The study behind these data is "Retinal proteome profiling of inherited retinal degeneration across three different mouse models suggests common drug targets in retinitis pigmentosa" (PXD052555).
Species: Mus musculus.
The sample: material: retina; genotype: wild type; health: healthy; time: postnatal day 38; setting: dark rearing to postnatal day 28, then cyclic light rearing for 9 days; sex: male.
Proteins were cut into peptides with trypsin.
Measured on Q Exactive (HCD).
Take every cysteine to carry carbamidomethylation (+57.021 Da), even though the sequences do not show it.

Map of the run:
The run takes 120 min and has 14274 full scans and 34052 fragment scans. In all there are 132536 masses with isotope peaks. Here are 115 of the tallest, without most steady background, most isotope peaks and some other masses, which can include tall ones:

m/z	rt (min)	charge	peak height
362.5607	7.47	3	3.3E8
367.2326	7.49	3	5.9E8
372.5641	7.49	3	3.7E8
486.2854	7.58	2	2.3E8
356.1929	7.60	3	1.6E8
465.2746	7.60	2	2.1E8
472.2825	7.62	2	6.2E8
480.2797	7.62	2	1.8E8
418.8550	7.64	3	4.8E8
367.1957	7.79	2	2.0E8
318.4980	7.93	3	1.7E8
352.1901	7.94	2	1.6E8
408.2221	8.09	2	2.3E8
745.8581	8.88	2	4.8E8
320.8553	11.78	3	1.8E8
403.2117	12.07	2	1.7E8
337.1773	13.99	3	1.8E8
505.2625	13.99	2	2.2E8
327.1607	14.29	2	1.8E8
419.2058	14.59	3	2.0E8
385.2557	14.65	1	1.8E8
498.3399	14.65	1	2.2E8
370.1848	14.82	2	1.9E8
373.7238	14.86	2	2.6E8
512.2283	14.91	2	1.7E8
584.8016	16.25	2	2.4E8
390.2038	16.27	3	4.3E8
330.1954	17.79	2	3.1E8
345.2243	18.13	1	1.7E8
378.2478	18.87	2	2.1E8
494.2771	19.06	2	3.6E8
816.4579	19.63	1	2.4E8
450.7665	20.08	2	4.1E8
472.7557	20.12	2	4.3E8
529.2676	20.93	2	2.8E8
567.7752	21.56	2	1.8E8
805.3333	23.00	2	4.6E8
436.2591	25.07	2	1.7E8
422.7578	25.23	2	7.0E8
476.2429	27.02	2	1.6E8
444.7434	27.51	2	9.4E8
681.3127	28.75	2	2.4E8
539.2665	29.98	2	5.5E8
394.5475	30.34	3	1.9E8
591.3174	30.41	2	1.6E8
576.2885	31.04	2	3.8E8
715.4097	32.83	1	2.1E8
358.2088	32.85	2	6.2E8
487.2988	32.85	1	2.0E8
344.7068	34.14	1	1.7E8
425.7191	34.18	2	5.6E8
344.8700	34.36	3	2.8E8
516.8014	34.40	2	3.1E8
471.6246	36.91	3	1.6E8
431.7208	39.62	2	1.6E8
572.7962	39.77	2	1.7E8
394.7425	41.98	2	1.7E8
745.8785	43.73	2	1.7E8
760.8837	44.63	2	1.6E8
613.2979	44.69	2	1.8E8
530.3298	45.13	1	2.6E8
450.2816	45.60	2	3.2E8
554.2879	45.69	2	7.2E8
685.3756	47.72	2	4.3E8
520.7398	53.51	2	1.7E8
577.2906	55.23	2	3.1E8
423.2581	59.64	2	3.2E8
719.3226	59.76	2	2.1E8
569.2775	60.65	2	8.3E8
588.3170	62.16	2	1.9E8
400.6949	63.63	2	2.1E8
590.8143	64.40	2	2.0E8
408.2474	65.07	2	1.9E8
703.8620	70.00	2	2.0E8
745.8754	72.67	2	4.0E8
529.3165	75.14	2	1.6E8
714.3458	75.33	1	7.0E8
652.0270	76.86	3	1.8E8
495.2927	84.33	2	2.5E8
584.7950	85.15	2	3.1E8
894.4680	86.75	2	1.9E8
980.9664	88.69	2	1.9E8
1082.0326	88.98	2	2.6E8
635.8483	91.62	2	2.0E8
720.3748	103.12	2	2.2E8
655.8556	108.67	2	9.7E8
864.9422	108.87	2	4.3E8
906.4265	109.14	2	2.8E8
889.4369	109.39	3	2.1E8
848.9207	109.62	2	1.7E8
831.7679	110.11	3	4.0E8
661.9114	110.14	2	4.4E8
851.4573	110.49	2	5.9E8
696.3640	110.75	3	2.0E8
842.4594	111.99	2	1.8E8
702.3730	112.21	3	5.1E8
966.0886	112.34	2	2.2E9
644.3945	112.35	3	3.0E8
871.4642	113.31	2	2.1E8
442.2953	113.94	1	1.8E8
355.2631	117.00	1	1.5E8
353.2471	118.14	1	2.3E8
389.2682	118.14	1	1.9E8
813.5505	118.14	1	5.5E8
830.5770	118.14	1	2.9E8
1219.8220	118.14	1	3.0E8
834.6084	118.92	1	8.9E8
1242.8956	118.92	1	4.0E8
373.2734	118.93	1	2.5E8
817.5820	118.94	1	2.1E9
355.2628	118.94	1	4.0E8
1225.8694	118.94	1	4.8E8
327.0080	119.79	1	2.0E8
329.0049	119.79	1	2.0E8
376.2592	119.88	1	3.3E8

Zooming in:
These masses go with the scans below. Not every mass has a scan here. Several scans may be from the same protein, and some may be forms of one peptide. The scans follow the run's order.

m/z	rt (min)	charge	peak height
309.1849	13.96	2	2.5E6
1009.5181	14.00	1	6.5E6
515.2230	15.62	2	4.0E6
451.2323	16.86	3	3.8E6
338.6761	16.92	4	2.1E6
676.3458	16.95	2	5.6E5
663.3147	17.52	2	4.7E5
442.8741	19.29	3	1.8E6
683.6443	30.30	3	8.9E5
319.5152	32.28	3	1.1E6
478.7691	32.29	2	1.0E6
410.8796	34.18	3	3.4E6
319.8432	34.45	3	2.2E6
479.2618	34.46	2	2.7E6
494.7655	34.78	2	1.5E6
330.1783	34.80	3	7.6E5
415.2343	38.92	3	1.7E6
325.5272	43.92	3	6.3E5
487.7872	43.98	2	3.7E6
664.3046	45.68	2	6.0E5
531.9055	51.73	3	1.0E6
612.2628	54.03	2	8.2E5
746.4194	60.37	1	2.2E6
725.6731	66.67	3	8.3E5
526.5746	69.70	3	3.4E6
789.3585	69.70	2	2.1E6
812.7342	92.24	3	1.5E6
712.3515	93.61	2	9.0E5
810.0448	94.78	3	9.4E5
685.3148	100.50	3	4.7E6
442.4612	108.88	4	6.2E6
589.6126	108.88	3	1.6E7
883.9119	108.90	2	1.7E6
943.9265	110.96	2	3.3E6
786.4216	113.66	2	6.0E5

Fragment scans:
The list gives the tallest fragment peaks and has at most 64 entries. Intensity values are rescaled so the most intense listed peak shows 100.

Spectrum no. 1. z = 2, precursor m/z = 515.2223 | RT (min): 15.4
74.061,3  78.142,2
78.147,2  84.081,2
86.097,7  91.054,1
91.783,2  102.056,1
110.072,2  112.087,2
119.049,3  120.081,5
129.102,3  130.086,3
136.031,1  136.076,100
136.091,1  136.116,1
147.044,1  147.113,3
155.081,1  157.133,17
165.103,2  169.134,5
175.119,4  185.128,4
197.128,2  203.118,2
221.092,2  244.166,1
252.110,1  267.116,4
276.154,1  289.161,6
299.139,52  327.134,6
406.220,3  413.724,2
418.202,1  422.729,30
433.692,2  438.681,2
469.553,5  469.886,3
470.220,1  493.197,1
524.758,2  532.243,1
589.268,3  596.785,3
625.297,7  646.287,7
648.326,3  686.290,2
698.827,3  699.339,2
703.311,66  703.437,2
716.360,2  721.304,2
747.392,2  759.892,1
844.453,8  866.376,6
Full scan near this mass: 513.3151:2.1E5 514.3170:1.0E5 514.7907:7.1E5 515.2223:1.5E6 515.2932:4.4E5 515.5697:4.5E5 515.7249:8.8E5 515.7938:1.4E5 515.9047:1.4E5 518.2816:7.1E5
Suggested sequence: YYGGGNEGGR
ID confidence: very high, 99%
Close rivals: none close
From: Heterogeneous nuclear ribonucleoprotein L (Hnrnpl, Q8R081)
What each peak is: 136.076 = imm Y | 703.311 = y8 | 299.139 = a2 | 646.287 = y7 | 866.376 = y9 | 289.161 = y3 | 327.134 = b2 | 175.119 = y1 | 589.268 = y6 | 433.692 = y9 2+ | 221.092 = int(YG) | 686.290 = y8-NH3 | 112.087 = imm R-NH3 | 418.202 = y4 | 102.056 = imm E | 532.243 = y5

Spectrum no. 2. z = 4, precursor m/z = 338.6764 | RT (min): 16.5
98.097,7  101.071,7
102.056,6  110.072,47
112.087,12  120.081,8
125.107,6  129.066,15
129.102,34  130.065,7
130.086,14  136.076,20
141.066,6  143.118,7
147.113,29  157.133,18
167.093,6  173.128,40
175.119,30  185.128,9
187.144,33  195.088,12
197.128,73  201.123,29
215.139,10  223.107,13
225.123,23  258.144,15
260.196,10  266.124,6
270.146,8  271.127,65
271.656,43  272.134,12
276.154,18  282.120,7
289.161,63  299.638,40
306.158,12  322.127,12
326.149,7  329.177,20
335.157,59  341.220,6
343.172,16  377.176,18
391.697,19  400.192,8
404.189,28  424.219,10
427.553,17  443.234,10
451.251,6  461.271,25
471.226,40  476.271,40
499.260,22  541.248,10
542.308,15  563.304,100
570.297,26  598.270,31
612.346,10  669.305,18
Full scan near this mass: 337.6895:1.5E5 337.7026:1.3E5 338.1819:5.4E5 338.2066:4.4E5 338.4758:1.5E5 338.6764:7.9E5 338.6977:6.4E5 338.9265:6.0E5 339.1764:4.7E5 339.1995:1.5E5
Suggested sequence: ADRAGVLAGHDNR
ID confidence: very high, 99%
Close rivals: none close
From: Guanine nucleotide-binding protein G(I)/G(S)/G(T) subunit beta-1 (Gnb1, P62874)
What each peak is: 271.127 = y4 2+ | 289.161 = y2 | 335.157 = y6 2+ | 110.072 = imm H | 299.638 = y5 2+ | 471.226 = b5 | 598.270 = y5 | 175.119 = y1 | 404.189 = y3 | 570.297 = b6 | 391.697 = y7 2+ | 669.305 = y6 | 427.553 = y12 3+ | 343.172 = b3 | 112.087 = imm R-NH3 | 272.134 = y2-NH3 | 541.248 = y4 | 443.234 = a5 | 400.192 = int(DRAG) | 326.149 = b3-NH3 | 266.124 = int(AGH) | 341.220 = int(AGVL)

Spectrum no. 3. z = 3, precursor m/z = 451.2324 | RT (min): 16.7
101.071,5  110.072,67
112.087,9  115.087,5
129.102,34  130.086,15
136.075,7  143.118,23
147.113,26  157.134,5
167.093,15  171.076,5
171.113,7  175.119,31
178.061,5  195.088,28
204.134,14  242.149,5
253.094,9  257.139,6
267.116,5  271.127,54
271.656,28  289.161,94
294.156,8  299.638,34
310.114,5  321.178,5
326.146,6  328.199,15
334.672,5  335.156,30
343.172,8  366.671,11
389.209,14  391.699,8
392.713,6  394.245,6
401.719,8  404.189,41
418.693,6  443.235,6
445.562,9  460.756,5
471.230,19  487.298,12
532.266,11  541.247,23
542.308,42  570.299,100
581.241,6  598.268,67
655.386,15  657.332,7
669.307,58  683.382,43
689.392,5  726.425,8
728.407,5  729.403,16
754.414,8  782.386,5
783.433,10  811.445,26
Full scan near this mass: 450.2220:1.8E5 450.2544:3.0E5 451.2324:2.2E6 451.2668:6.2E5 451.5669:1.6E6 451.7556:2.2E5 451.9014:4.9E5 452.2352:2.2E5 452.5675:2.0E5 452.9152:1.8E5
The same neutral mass as scan 2, at another charge and at about the same time. The peaks in common include that scan's y3, y4, y4 2+, y5, y5 2+, y6, y6 2+ and y7 2+.
Suggested sequence: ADRAGVLAGHDNR
ID confidence: very high, 99%
Close rivals: none close
From: Guanine nucleotide-binding protein G(I)/G(S)/G(T) subunit beta-1 (Gnb1, P62874)
What each peak is: 570.299 = b6 | 289.161 = y2 | 110.072 = imm H | 598.268 = y5 | 669.307 = y6 | 271.127 = y4 2+ | 683.382 = b7 | 542.308 = a6 | 404.189 = y3 | 299.638 = y5 2+ | 175.119 = y1 | 335.156 = y6 2+ | 195.088 = int(GH) | 811.445 = b9 | 541.247 = y4 | 471.230 = b5 | 655.386 = a7 | 167.093 = int(GH-CO) | 389.209 = y11 3+ | 532.266 = b11 2+ | 112.087 = imm R-NH3 | 253.094 = int(HD) | 754.414 = b8 | 726.425 = a8 | 391.699 = y7 2+ | 343.172 = b3 | 443.235 = a5 | 326.146 = b3-NH3 | 581.241 = y5-NH3 | 310.114 = int(GHD) | 782.386 = y7 | 242.149 = int(LAG)

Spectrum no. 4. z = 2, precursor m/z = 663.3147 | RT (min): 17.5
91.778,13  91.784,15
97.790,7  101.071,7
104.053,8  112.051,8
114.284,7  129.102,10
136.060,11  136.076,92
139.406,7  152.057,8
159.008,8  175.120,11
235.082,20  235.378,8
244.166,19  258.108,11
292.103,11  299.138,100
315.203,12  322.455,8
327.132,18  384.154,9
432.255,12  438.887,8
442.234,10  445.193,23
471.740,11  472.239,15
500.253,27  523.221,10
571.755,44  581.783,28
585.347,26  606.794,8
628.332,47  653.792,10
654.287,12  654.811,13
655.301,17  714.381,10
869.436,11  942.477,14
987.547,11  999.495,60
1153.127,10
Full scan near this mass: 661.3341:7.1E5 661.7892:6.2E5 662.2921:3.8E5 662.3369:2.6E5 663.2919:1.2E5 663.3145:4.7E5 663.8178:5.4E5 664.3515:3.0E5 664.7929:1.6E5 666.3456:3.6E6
Relative to scan 1, this peptide measures about 296.18 Da heavier. Recurring here: that scan's b2. Moved by the same mass, divided by the ion's charge: scan 1's y3 to 585.347 (y6 here), y4 to 714.381 (y7 here), y7 to 942.477 (y10 here), y8 to 999.495 (y11 here), y9 2+ to 581.783 (y12 2+ here).
Suggested sequence: YYGGGNEGGRAPK
ID confidence: very high, 99%
Close rivals: none close
From: Heterogeneous nuclear ribonucleoprotein L (Hnrnpl, Q8R081)
What each peak is: 299.138 = a2 | 136.076 = imm Y | 999.495 = y11 | 581.783 = y12 2+ | 500.253 = y11 2+ | 585.347 = y6 | 244.166 = y2 | 327.132 = b2 | 942.477 = y10 | 315.203 = y3 | 471.740 = y10 2+ | 129.102 = y1-H2O | 714.381 = y7 | 384.154 = b3

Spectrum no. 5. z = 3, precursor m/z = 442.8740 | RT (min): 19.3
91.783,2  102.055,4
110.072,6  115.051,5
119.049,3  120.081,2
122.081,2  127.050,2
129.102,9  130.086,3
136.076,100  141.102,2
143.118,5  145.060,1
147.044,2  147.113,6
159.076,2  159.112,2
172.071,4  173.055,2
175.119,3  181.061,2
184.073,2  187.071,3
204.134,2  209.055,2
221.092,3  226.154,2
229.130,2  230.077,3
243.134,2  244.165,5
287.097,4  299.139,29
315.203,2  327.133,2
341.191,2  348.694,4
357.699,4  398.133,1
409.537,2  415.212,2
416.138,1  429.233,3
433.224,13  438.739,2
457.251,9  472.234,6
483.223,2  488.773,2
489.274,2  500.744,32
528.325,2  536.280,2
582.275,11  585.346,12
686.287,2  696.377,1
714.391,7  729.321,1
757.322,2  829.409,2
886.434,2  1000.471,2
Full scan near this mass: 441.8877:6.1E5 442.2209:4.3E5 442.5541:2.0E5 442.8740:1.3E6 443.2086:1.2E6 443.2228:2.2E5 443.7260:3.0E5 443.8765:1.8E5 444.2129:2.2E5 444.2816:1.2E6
Relative to scan 4, the neutral mass is about 0.99 Da heavier. Recurring here: scan 4's b2, y2, y3, y6 and y7. Moved by the same mass, divided by the ion's charge: that scan's y10 2+ to 472.234, y11 to 1000.471, y11 2+ to 500.744, y12 2+ to 582.275.
Suggested sequence: YYGGGN[+0.9840]EGGRAPK
ID confidence: very high, 99%
Close rivals: none close
From: Heterogeneous nuclear ribonucleoprotein L (Hnrnpl, Q8R081)
What each peak is: 136.076 = imm Y | 500.744 = y11 2+ | 299.139 = a2 | 585.346 = y6 | 582.275 = y12 2+ | 129.102 = y1-H2O | 714.391 = y7 | 472.234 = y10 2+ | 147.113 = y1 | 115.051 = int(GG) | 244.165 = y2 | 287.097 = int(GGGN[+0.9840]) | 172.071 = int(GGG) | 357.699 = y7 2+ | 102.055 = imm E | 348.694 = y7-H2O 2+ | 130.086 = y1-NH3 | 187.071 = int(EG) | 221.092 = int(YG) | 230.077 = int(GGN[+0.9840]) | 829.409 = y8 | 528.325 = y5 | 1000.471 = y11 | 315.203 = y3 | 415.212 = y8 2+ | 159.076 = int(EG-CO) | 327.133 = b2 | 226.154 = y2-H2O | 886.434 = y9 | 173.055 = int(GN[+0.9840]) | 696.377 = y7-H2O | 145.060 = int(GN[+0.9840]-CO)

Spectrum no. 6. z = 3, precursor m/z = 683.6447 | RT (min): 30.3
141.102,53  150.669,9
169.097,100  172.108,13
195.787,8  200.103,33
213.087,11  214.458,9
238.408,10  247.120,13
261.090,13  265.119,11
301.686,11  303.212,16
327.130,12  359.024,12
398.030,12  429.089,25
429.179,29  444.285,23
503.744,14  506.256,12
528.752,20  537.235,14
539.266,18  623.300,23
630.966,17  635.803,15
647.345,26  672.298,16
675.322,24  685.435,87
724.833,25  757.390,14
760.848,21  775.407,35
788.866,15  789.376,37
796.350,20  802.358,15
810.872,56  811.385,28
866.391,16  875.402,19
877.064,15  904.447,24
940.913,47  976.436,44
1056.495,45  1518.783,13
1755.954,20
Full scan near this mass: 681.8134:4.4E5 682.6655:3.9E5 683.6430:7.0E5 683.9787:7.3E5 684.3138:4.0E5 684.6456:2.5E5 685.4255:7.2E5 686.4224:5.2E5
Suggested sequence: PAMETAAEENTEQSQERK
ID confidence: very high, 99%
Close rivals: none close
From: Neuronal membrane glycoprotein M6-b (Gpm6b, P35803)
What each peak is: 169.097 = b2 | 810.872 = y14 2+ | 141.102 = a2 | 940.913 = y16 2+ | 976.436 = y17 2+ | 775.407 = y6 | 429.179 = b4 | 647.345 = y5 | 724.833 = y12 2+ | 904.447 = y7 | 875.402 = y15 2+ | 672.298 = b7 | 866.391 = y15-H2O 2+ | 303.212 = y2 | 802.358 = y14-NH3 2+ | 757.390 = y6-H2O | 261.090 = int(ME)

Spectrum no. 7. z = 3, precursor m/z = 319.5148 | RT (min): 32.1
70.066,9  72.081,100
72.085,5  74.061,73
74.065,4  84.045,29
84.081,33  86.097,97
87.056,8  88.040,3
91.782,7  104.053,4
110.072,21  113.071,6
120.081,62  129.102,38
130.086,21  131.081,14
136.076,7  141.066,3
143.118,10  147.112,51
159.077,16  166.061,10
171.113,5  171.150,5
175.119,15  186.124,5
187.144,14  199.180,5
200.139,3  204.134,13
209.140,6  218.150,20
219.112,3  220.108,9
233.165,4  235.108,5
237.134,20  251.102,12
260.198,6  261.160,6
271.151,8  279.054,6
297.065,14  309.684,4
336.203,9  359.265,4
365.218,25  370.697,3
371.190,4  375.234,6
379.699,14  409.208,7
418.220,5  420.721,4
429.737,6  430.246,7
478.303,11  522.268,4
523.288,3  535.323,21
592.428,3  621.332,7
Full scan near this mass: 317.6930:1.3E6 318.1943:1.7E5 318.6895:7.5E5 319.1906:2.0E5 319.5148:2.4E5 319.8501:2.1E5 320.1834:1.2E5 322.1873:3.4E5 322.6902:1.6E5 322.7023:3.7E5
Suggested sequence: VVHVNGFGK
ID confidence: very high, 99%
Close rivals: none close
From: Dihydrolipoyl dehydrogenase, mitochondrial (Dld, O08749)
What each peak is: 72.081 = imm V | 74.061 = y1 2+ | 120.081 = imm F | 147.112 = y1 | 129.102 = y1-H2O | 84.081 = imm K-NH3 | 130.086 = y1-NH3 | 110.072 = imm H | 237.134 = int(VH) | 379.699 = y7 2+ | 204.134 = y2 | 336.203 = b3 | 87.056 = imm N | 621.332 = y6 | 209.140 = int(VH-CO) | 186.124 = y2-H2O | 171.150 = a2 | 371.190 = y7-NH3 2+ | 420.721 = y8-NH3 2+ | 522.268 = y5

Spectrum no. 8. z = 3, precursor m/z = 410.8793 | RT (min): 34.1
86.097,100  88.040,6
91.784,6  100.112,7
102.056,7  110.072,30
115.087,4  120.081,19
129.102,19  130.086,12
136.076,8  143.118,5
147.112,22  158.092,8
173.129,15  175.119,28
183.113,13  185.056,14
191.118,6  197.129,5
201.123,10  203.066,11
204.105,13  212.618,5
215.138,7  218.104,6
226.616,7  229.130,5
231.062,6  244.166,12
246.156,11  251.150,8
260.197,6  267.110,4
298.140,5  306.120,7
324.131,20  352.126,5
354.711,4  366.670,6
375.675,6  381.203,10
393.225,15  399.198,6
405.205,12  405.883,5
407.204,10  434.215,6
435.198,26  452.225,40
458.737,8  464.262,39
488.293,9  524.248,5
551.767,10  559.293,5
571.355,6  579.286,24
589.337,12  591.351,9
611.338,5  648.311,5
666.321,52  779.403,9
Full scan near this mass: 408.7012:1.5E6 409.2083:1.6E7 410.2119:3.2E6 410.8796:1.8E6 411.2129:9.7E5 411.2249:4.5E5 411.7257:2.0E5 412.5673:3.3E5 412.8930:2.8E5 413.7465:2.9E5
Suggested sequence: KGEHLSDAFAR
ID confidence: very high, 99%
Close rivals: none close
From: Glutathione S-transferase theta-1 (Gstt1, Q64471)
What each peak is: 86.097 = imm L/I | 666.321 = y6 | 452.225 = b4 | 464.262 = y4 | 110.072 = imm H | 175.119 = y1 | 435.198 = b4-NH3 | 579.286 = y5 | 324.131 = int(GEH) | 120.081 = imm F | 173.129 = int(LS-CO) | 393.225 = y3 | 185.056 = int(SD-H2O) | 183.113 = int(LS-H2O) | 405.205 = precursor-NH3 3+ | 246.156 = y2 | 203.066 = int(SD) | 551.767 = y10 2+ | 201.123 = int(LS) | 381.203 = y7-H2O 2+ | 779.403 = y7 | 251.150 = int(HL) | 458.737 = y8 2+ | 158.092 = y1-NH3 | 306.120 = int(GEH-H2O) | 226.616 = b4 2+ | 102.056 = imm E | 218.104 = b4-NH3 2+ | 88.040 = imm D | 434.215 = b4-H2O | 375.675 = b7-NH3 2+ | 648.311 = y6-H2O | 298.140 = b3-NH3 | 229.130 = y2-NH3 | 267.110 = int(EH)

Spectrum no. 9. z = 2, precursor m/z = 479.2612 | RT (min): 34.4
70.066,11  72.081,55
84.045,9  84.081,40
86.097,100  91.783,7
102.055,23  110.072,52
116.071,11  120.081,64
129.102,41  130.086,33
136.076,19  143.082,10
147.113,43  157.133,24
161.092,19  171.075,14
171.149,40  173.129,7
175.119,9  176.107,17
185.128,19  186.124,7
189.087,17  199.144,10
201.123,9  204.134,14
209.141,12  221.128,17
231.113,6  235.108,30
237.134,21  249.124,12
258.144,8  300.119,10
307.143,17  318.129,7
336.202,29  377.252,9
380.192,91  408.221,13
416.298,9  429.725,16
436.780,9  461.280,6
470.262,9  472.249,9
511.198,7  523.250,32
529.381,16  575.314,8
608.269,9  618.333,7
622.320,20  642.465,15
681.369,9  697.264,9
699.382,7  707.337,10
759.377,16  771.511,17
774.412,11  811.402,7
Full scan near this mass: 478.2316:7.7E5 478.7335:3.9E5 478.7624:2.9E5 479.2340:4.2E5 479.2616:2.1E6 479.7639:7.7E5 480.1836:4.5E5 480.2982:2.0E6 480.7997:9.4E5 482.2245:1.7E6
Relative to scan 7, this peptide measures about 0.99 Da heavier. The peaks in common include that scan's b3, y1 and y2. Shifted by that mass, divided by the ion's charge: scan 7's y5 to 523.250, y6 to 622.320, y7 2+ to 380.192.
Suggested sequence: VVHVN[+0.9840]GFGK
ID confidence: very high, 99%
Close rivals: none close
From: Dihydrolipoyl dehydrogenase, mitochondrial (Dld, O08749)
What each peak is: 380.192 = y7 2+ | 120.081 = imm F | 72.081 = imm V | 110.072 = imm H | 147.113 = y1 | 129.102 = y1-H2O | 171.149 = a2 | 84.081 = imm K-NH3 | 130.086 = y1-NH3 | 523.250 = y5 | 336.202 = b3 | 237.134 = int(VH) | 622.320 = y6 | 759.377 = y7 | 429.725 = y8 2+ | 204.134 = y2 | 408.221 = y4 | 209.141 = int(VH-CO) | 199.144 = b2 | 470.262 = precursor-H2O 2+ | 186.124 = y2-H2O | 811.402 = b8

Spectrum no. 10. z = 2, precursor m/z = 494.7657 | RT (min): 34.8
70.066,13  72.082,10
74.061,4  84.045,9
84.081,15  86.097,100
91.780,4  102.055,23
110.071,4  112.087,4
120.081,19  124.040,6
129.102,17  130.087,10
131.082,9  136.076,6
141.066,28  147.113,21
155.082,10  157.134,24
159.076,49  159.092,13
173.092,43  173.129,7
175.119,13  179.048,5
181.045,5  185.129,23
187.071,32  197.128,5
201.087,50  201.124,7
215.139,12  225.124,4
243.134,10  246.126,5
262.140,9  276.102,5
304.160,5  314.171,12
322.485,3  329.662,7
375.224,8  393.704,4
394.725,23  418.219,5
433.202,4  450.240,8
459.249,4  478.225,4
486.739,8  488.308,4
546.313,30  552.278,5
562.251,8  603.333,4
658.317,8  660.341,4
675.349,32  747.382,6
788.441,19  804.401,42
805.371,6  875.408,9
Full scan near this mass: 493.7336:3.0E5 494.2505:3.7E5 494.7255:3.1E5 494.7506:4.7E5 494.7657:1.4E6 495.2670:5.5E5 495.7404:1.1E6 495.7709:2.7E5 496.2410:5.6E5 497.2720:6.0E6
Suggested sequence: AELEGWRK
ID confidence: very high, 98%
Close rivals: none close
From: Sarcolemmal membrane-associated protein (Slmap, Q3URD3)
What each peak is: 86.097 = imm L/I | 201.087 = b2 | 159.076 = int(EG-CO) | 173.092 = a2 | 187.071 = int(EG) | 546.313 = y4 | 102.055 = imm E | 394.725 = y6 2+ | 147.113 = y1 | 788.441 = y6 | 129.102 = y1-H2O | 84.081 = imm K-NH3 | 159.092 = imm W | 215.139 = int(EL-CO) | 314.171 = b3 | 130.087 = y1-NH3 | 243.134 = int(EL) | 84.045 = imm E-H2O | 450.240 = y7-H2O 2+ | 459.249 = y7 2+ | 225.124 = int(EL-H2O) | 112.087 = imm R-NH3

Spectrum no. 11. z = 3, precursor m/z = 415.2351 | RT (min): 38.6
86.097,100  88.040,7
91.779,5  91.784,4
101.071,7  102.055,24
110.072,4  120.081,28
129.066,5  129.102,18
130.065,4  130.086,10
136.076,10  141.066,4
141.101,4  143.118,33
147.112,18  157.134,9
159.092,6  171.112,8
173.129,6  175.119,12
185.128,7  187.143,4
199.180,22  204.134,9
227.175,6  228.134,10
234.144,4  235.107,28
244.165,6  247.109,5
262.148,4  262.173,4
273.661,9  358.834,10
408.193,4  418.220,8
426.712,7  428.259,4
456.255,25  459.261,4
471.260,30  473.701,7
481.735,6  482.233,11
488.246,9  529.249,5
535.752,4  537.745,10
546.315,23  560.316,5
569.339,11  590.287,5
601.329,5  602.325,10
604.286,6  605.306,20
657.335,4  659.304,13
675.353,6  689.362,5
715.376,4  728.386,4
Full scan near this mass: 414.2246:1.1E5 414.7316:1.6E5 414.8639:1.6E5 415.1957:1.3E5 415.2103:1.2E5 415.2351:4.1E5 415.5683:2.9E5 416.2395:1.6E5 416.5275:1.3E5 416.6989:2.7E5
Against scan 10, this peptide measures about 255.17 Da heavier. Shared peaks include that scan's y1 and y4. Moved by the same mass: that scan's b2 to 456.255 (b4 here), b3 to 569.339 (b5 here).
Suggested sequence: VRAELEGWRK
ID confidence: high, 90%
Close rivals: none close
From: Sarcolemmal membrane-associated protein (Slmap, Q3URD3)
What each peak is: 86.097 = imm L/I | 120.081 = b2-NH3 2+ | 456.255 = b4 | 102.055 = imm E | 546.315 = y4 | 129.102 = y1-H2O | 147.112 = y1 | 569.339 = b5 | 130.086 = y1-NH3 | 273.661 = y4 2+ | 675.353 = y5 | 159.092 = imm W | 529.249 = int(EGWR) | 428.259 = a4

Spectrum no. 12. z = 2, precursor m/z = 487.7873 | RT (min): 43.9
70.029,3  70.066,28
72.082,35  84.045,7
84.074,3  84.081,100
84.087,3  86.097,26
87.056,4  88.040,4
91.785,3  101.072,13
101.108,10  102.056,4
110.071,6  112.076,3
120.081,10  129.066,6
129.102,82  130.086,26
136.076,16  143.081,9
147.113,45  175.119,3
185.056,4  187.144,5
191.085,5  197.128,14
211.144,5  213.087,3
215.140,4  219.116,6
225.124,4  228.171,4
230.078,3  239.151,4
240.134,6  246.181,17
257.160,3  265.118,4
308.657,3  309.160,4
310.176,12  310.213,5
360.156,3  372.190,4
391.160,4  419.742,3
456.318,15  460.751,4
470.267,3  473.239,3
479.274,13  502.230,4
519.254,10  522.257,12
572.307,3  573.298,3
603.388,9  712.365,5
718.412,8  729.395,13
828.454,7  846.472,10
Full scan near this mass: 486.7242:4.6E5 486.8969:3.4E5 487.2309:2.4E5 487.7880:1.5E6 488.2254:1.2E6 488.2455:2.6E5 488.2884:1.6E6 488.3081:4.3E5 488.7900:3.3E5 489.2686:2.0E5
Suggested sequence: KQDFPLVK
ID confidence: very high, 99%
Close rivals: none close
From: V-type proton ATPase subunit E 1 (Atp6v1e1, P50518)
What each peak is: 84.081 = imm K-NH3 | 129.102 = y1-H2O | 147.113 = y1 | 72.082 = imm V | 70.066 = imm P | 130.086 = y1-NH3 | 86.097 = imm L/I | 246.181 = y2 | 456.318 = y4 | 479.274 = precursor-NH3 2+ | 101.072 = imm Q | 729.395 = b6 | 101.108 = a1 | 519.254 = b4 | 846.472 = y7 | 120.081 = imm F | 603.388 = y5 | 718.412 = y6 | 84.045 = imm Q-NH3 | 828.454 = b7 | 240.134 = b2-NH3 | 211.144 = int(PL) | 310.213 = int(PLV) | 712.365 = b6-NH3 | 239.151 = b2-H2O | 391.160 = int(QDF) | 372.190 = b3 | 88.040 = imm D | 502.230 = b4-NH3 | 228.171 = y2-H2O | 257.160 = b2 | 360.156 = int(DFP) | 308.657 = b5 2+ | 473.239 = int(DFPL)

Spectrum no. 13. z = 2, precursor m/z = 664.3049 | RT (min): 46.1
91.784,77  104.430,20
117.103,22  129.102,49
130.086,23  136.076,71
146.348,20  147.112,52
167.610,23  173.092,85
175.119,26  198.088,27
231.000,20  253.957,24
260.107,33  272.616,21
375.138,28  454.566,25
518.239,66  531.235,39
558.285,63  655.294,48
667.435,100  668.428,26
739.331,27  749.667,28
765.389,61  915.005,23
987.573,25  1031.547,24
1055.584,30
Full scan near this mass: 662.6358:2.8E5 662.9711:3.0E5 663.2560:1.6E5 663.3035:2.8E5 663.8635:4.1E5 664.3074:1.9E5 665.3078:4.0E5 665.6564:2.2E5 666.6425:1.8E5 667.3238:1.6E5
Suggested sequence: unidentified

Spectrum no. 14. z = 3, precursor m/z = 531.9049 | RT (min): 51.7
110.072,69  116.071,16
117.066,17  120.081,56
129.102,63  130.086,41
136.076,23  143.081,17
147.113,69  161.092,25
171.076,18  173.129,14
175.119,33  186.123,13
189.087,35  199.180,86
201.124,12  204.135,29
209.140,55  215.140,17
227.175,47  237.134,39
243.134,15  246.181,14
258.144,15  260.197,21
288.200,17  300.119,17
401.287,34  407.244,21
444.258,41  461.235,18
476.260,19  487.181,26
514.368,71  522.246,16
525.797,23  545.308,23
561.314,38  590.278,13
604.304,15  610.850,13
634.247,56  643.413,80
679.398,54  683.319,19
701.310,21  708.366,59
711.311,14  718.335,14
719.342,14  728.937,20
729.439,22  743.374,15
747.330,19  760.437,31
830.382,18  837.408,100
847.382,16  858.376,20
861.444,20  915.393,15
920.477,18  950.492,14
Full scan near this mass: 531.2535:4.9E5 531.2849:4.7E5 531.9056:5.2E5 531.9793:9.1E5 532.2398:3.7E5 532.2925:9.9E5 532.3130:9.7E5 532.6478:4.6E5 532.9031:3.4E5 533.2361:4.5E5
Suggested sequence: HMM[+15.9949]AFIEQEANEK
ID confidence: low, 50%
Close rivals: HM[+15.9949]MAFIEQEANEK - low, 45%
The fragments leave the site open.
From: V-type proton ATPase subunit E 1 (Atp6v1e1, P50518) (or a close relative)
What each peak is (top candidate): 147.113 = y1 | 110.072 = imm H | 129.102 = y1-H2O | 120.081 = imm F | 634.247 = b5 | 130.086 = y1-NH3 | 487.181 = b4 | 701.310 = y6-NH3 | 747.330 = b6 | 461.235 = y4 | 847.382 = y7 | 258.144 = y2-H2O | 719.342 = a6 | 718.335 = y6 | 590.278 = y5

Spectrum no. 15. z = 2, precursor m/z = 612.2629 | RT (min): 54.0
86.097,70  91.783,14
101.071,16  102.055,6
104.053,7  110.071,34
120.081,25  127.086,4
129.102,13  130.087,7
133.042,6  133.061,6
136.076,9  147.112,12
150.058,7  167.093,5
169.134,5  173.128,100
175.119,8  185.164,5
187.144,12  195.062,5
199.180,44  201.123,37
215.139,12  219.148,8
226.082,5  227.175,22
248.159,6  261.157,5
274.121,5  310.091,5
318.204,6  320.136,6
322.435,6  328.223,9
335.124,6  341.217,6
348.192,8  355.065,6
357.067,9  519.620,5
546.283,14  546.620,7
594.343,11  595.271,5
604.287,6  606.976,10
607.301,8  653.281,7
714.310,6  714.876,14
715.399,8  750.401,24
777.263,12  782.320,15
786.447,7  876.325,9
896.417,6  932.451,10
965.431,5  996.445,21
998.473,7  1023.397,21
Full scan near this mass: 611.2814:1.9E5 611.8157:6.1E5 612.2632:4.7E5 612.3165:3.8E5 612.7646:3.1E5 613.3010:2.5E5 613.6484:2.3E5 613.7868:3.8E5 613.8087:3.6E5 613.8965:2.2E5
Suggested sequence: TVFVGHTGDCM
ID confidence: very high, 99%
Close rivals: none close
From: Guanine nucleotide-binding protein G(I)/G(S)/G(T) subunit beta-3 (Gnb3, Q61011)
What each peak is: 173.128 = a2 | 201.123 = b2 | 110.071 = imm H | 120.081 = imm F | 1023.397 = y9 | 777.263 = y7 | 876.325 = y8 | 348.192 = b3 | 104.053 = imm M | 150.058 = y1 | 133.042 = imm C(cam) | 896.417 = b9-H2O | 310.091 = y2

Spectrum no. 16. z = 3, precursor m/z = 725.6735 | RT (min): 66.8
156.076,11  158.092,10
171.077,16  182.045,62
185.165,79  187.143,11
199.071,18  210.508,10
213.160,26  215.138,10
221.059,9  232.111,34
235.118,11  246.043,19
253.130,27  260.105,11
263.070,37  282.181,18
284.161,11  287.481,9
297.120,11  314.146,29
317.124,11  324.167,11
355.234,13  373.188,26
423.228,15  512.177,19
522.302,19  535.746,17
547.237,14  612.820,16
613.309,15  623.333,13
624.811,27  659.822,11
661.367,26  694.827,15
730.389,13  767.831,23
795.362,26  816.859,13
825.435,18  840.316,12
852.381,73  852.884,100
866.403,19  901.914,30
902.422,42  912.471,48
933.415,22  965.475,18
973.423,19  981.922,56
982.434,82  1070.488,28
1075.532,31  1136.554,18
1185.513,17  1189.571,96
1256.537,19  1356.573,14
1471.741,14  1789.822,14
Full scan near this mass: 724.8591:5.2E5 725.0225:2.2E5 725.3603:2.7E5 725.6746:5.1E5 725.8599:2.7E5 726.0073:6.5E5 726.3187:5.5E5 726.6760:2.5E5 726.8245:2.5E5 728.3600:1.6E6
Suggested sequence: VICVGLNYADHCQEQNVR
ID confidence: high, 90%
Close rivals: none close
From: Oxaloacetate tautomerase Fahd2a, mitochondrial (Fahd2a, Q3TC72)
What each peak is: 852.884 = y14 2+ 13C | 185.165 = a2 | 852.381 = y14 2+ | 981.922 = y16 2+ | 902.422 = y15 2+ 13C | 901.914 = y15 2+ | 1070.488 = y8 | 373.188 = b3 | 213.160 = b2 | 933.415 = y7 | 973.423 = y16-NH3 2+ | 1256.537 = y10 | 535.746 = y8 2+ | 1185.513 = y9 | 158.092 = y1-NH3

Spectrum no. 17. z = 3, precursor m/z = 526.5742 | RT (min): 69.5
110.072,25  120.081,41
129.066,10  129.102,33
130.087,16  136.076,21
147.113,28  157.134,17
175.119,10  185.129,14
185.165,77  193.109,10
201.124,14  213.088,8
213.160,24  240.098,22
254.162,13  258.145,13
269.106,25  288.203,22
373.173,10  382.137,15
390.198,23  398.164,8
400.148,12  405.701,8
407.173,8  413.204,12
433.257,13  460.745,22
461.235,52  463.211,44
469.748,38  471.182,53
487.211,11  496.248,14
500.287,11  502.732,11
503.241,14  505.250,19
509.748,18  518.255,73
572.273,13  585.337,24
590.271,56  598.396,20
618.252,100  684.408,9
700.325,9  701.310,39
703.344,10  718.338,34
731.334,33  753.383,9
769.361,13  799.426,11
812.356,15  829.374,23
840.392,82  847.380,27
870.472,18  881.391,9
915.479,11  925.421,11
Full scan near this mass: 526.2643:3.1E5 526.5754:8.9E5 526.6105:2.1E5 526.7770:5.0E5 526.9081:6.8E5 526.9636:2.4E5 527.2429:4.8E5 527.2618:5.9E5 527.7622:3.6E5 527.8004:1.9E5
Suggested sequence: HMMAFIEQEANEK
ID confidence: very high, 99%
Close rivals: none close
From: V-type proton ATPase subunit E 1 (Atp6v1e1, P50518) (or a close relative)
What each peak is: 618.252 = b5 | 590.271 = y5 | 471.182 = b4 | 461.235 = y4 | 120.081 = imm F | 701.310 = y6-NH3 | 718.338 = y6 | 731.334 = b6 | 129.102 = y1-H2O | 147.113 = y1 | 847.380 = y7 | 110.072 = imm H | 269.106 = b2 | 829.374 = y7-H2O | 390.198 = y3 | 130.087 = y1-NH3 | 382.137 = b3-H2O | 258.145 = y2-H2O | 572.273 = y5-H2O | 400.148 = b3 | 373.173 = y3-NH3 | 703.344 = a6 | 700.325 = y6-H2O

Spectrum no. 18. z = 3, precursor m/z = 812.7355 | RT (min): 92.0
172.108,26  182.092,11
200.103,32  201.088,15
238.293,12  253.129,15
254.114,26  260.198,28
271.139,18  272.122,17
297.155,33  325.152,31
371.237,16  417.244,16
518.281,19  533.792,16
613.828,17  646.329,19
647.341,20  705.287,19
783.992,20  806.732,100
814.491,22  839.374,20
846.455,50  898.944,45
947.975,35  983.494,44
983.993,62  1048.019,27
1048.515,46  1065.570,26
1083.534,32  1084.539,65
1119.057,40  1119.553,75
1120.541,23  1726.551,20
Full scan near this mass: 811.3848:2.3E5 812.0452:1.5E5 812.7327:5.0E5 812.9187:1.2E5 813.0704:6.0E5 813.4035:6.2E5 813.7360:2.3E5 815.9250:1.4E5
Suggested sequence: QAAAEAVSERDTDFVSLQEELK
ID confidence: high, 90%
Close rivals: none close
From: Sarcolemmal membrane-associated protein (Slmap, Q3URD3)
What each peak is: 806.732 = precursor-H2O 3+ | 1119.553 = y20 2+ 13C | 983.993 = y17 2+ 13C | 846.455 = y7 | 1048.515 = y18 2+ 13C | 983.494 = y17 2+ | 1119.057 = y20 2+ | 947.975 = y16 2+ | 200.103 = b2 | 1083.534 = y19 2+ | 325.152 = b4-NH3 | 260.198 = y2 | 1048.019 = y18 2+ | 172.108 = a2 | 254.114 = b3-NH3 | 839.374 = b16 2+ | 646.329 = y5 | 518.281 = y4 | 271.139 = b3 | 272.122 = int(AAE) | 253.129 = b3-H2O | 201.088 = int(AE) | 182.092 = b2-H2O

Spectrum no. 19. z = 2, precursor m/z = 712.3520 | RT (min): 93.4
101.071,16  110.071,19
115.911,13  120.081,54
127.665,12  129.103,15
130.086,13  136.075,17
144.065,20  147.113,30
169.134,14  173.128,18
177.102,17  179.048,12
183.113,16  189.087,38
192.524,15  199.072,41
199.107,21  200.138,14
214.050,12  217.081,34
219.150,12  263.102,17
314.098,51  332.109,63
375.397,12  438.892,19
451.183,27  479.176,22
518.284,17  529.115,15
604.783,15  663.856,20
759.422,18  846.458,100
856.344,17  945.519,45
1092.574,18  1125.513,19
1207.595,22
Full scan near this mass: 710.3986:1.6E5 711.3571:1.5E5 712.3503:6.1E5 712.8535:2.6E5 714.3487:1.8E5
Suggested sequence: DTDFVSLQEELK
ID confidence: very high, 99%
Close rivals: none close
From: Sarcolemmal membrane-associated protein (Slmap, Q3URD3)
What each peak is: 846.458 = y7 | 332.109 = b3 | 120.081 = imm F | 314.098 = b3-H2O | 945.519 = y8 | 199.072 = b2-H2O | 189.087 = a2 | 217.081 = b2 | 147.113 = y1 | 451.183 = a4 | 479.176 = b4 | 1092.574 = y9 | 759.422 = y6 | 263.102 = int(DF) | 518.284 = y4 | 101.071 = imm Q | 129.103 = y1-H2O | 130.086 = y1-NH3

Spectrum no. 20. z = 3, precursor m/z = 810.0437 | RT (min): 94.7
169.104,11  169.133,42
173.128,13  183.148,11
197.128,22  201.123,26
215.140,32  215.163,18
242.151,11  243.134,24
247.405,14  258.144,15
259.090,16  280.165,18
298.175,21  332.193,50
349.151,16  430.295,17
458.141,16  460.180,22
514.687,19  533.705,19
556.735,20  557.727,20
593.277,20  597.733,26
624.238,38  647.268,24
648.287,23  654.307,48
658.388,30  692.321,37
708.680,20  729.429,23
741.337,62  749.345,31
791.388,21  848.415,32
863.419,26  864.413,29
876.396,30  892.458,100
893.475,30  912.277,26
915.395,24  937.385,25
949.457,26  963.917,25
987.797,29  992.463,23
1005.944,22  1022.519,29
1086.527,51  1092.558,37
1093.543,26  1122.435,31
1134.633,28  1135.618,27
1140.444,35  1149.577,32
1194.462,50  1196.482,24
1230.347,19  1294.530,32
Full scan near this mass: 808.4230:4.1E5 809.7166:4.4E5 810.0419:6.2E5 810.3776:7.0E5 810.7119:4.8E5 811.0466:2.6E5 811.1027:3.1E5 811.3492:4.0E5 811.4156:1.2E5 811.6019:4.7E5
Suggested sequence: none found

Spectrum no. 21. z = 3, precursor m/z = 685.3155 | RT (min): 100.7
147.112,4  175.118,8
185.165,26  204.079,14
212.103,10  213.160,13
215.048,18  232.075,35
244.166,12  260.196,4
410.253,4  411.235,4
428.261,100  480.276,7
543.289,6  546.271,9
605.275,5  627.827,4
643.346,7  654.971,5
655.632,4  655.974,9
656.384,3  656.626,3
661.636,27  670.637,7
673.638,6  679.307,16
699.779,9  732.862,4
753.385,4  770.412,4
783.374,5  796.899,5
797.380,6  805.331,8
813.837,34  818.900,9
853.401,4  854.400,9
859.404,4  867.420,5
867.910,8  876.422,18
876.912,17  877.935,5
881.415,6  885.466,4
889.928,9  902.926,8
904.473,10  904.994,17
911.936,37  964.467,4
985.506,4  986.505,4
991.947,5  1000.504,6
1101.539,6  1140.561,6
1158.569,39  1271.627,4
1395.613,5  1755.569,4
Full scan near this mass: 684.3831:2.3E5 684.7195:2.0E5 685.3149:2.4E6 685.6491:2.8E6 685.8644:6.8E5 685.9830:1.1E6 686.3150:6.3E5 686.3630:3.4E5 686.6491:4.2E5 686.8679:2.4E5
Suggested sequence: unidentified

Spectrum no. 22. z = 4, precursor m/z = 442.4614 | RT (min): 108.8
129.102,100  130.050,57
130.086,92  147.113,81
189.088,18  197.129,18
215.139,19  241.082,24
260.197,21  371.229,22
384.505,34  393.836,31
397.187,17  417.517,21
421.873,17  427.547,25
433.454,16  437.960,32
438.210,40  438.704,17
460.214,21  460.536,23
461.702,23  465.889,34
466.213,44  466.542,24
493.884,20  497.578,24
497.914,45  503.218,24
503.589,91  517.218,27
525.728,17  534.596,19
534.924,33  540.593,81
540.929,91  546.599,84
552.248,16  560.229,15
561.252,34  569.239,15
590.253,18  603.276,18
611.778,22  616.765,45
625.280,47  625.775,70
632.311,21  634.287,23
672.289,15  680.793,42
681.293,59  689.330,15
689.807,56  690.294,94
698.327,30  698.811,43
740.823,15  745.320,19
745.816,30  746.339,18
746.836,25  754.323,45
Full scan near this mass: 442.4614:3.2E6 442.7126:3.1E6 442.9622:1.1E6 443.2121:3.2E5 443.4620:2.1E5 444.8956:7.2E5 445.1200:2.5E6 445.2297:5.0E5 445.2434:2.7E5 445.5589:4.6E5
Suggested sequence: S[+79.9663]ELDQLRQEAEQLK
ID confidence: high, 85%
Close rivals: none close
From: Guanine nucleotide-binding protein G(I)/G(S)/G(T) subunit beta-1 (Gnb1, P62874)
What each peak is: 129.102 = y1-H2O | 690.294 = b11 2+ | 130.086 = y1-NH3 | 147.113 = y1 | 625.775 = b10 2+ | 681.293 = b11-H2O 2+ | 754.323 = b12 2+ | 616.765 = b10-H2O 2+ | 438.210 = precursor-NH3 4+ | 437.960 = precursor-H2O 4+ | 745.816 = b12-NH3 2+ | 517.218 = b8-NH3 2+ | 461.702 = b7 2+ | 371.229 = y3-NH3 | 260.197 = y2 | 745.320 = b12-H2O 2+ | 590.253 = b9 2+ | 525.728 = b8 2+

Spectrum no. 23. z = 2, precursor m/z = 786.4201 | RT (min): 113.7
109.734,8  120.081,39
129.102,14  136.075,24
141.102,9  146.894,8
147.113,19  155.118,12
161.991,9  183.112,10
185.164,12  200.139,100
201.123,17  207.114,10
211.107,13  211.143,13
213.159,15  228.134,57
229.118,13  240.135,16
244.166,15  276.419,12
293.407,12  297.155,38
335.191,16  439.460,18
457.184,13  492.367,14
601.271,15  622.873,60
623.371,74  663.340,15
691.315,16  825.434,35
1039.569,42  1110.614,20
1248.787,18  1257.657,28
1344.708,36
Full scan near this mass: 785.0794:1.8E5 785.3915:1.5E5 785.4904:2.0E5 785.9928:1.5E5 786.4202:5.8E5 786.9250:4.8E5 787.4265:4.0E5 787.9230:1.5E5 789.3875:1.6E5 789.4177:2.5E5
Suggested sequence: NLSFATIYDVLSTK
ID confidence: very high, 99%
Close rivals: none close
From: Acid ceramidase (Asah1, Q9WV54)
What each peak is: 200.139 = a2 | 228.134 = b2 | 1039.569 = y9 | 120.081 = imm F | 297.155 = b3-H2O | 1344.708 = y12 | 825.434 = y7 | 1257.657 = y11 | 136.075 = imm Y | 1110.614 = y10 | 147.113 = y1 | 201.123 = int(LS) | 335.191 = y3 | 213.159 = int(VL) | 129.102 = y1-H2O | 211.107 = b2-NH3 | 185.164 = int(VL-CO) | 183.112 = int(LS-H2O)

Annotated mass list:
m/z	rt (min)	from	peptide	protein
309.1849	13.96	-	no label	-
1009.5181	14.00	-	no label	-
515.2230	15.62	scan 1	YYGGGNEGGR	Hnrnpl
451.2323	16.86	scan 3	ADRAGVLAGHDNR	Gnb1
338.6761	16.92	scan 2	ADRAGVLAGHDNR	Gnb1
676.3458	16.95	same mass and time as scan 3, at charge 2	ADRAGVLAGHDNR	Gnb1
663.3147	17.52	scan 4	YYGGGNEGGRAPK	Hnrnpl
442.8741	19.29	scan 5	YYGGGN[+0.9840]EGGRAPK	Hnrnpl
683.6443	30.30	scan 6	PAMETAAEENTEQSQERK	Gpm6b
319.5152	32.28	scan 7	VVHVNGFGK	Dld
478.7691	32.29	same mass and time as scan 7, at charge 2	VVHVNGFGK	Dld
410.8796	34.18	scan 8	KGEHLSDAFAR	Gstt1
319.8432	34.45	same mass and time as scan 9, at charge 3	VVHVN[+0.9840]GFGK	Dld
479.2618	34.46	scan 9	VVHVN[+0.9840]GFGK	Dld
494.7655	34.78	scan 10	AELEGWRK	Slmap
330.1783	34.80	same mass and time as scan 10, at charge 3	AELEGWRK	Slmap
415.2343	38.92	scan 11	VRAELEGWRK	Slmap
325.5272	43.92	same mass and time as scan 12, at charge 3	KQDFPLVK	Atp6v1e1
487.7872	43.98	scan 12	KQDFPLVK	Atp6v1e1
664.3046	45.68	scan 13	no label	-
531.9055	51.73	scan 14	HMM[+15.9949]AFIEQEANEK (site uncertain)	Atp6v1e1 (or a close relative)
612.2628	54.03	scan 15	TVFVGHTGDCM	Gnb3
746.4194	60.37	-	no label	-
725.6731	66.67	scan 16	VICVGLNYADHCQEQNVR	Fahd2a
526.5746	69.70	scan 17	HMMAFIEQEANEK	Atp6v1e1 (or a close relative)
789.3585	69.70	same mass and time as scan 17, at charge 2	HMMAFIEQEANEK	Atp6v1e1 (or a close relative)
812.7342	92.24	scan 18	QAAAEAVSERDTDFVSLQEELK	Slmap
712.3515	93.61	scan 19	DTDFVSLQEELK	Slmap
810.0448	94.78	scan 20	no label	-
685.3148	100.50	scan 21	no label	-
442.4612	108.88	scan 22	S[+79.9663]ELDQLRQEAEQLK	Gnb1
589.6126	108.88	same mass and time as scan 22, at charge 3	S[+79.9663]ELDQLRQEAEQLK	Gnb1
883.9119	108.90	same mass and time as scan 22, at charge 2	S[+79.9663]ELDQLRQEAEQLK	Gnb1
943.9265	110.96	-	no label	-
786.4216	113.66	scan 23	NLSFATIYDVLSTK	Asah1

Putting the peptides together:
- Scans 1, 4 and 5: 2 peptides of Heterogeneous nuclear ribonucleoprotein L (Hnrnpl, Q8R081). These scans cover residues 47-59 of its 586 residues.
- Scans 2, 3 and 22: 2 peptides of Guanine nucleotide-binding protein G(I)/G(S)/G(T) subunit beta-1 (Gnb1, P62874). These scans cover residues 2-15 and 302-314 of its 340 residues.
- Scans 10, 11, 18 and 19: 4 peptides of Sarcolemmal membrane-associated protein (Slmap, Q3URD3). These scans cover residues 606-627 and 629-638 of its 845 residues.
- Scans 12, 14 and 17: 2 peptides of V-type proton ATPase subunit E 1 (Atp6v1e1, P50518). These scans cover residues 14-26 and 138-145 of its 226 residues. 1 of the peptides could also come from a close relative.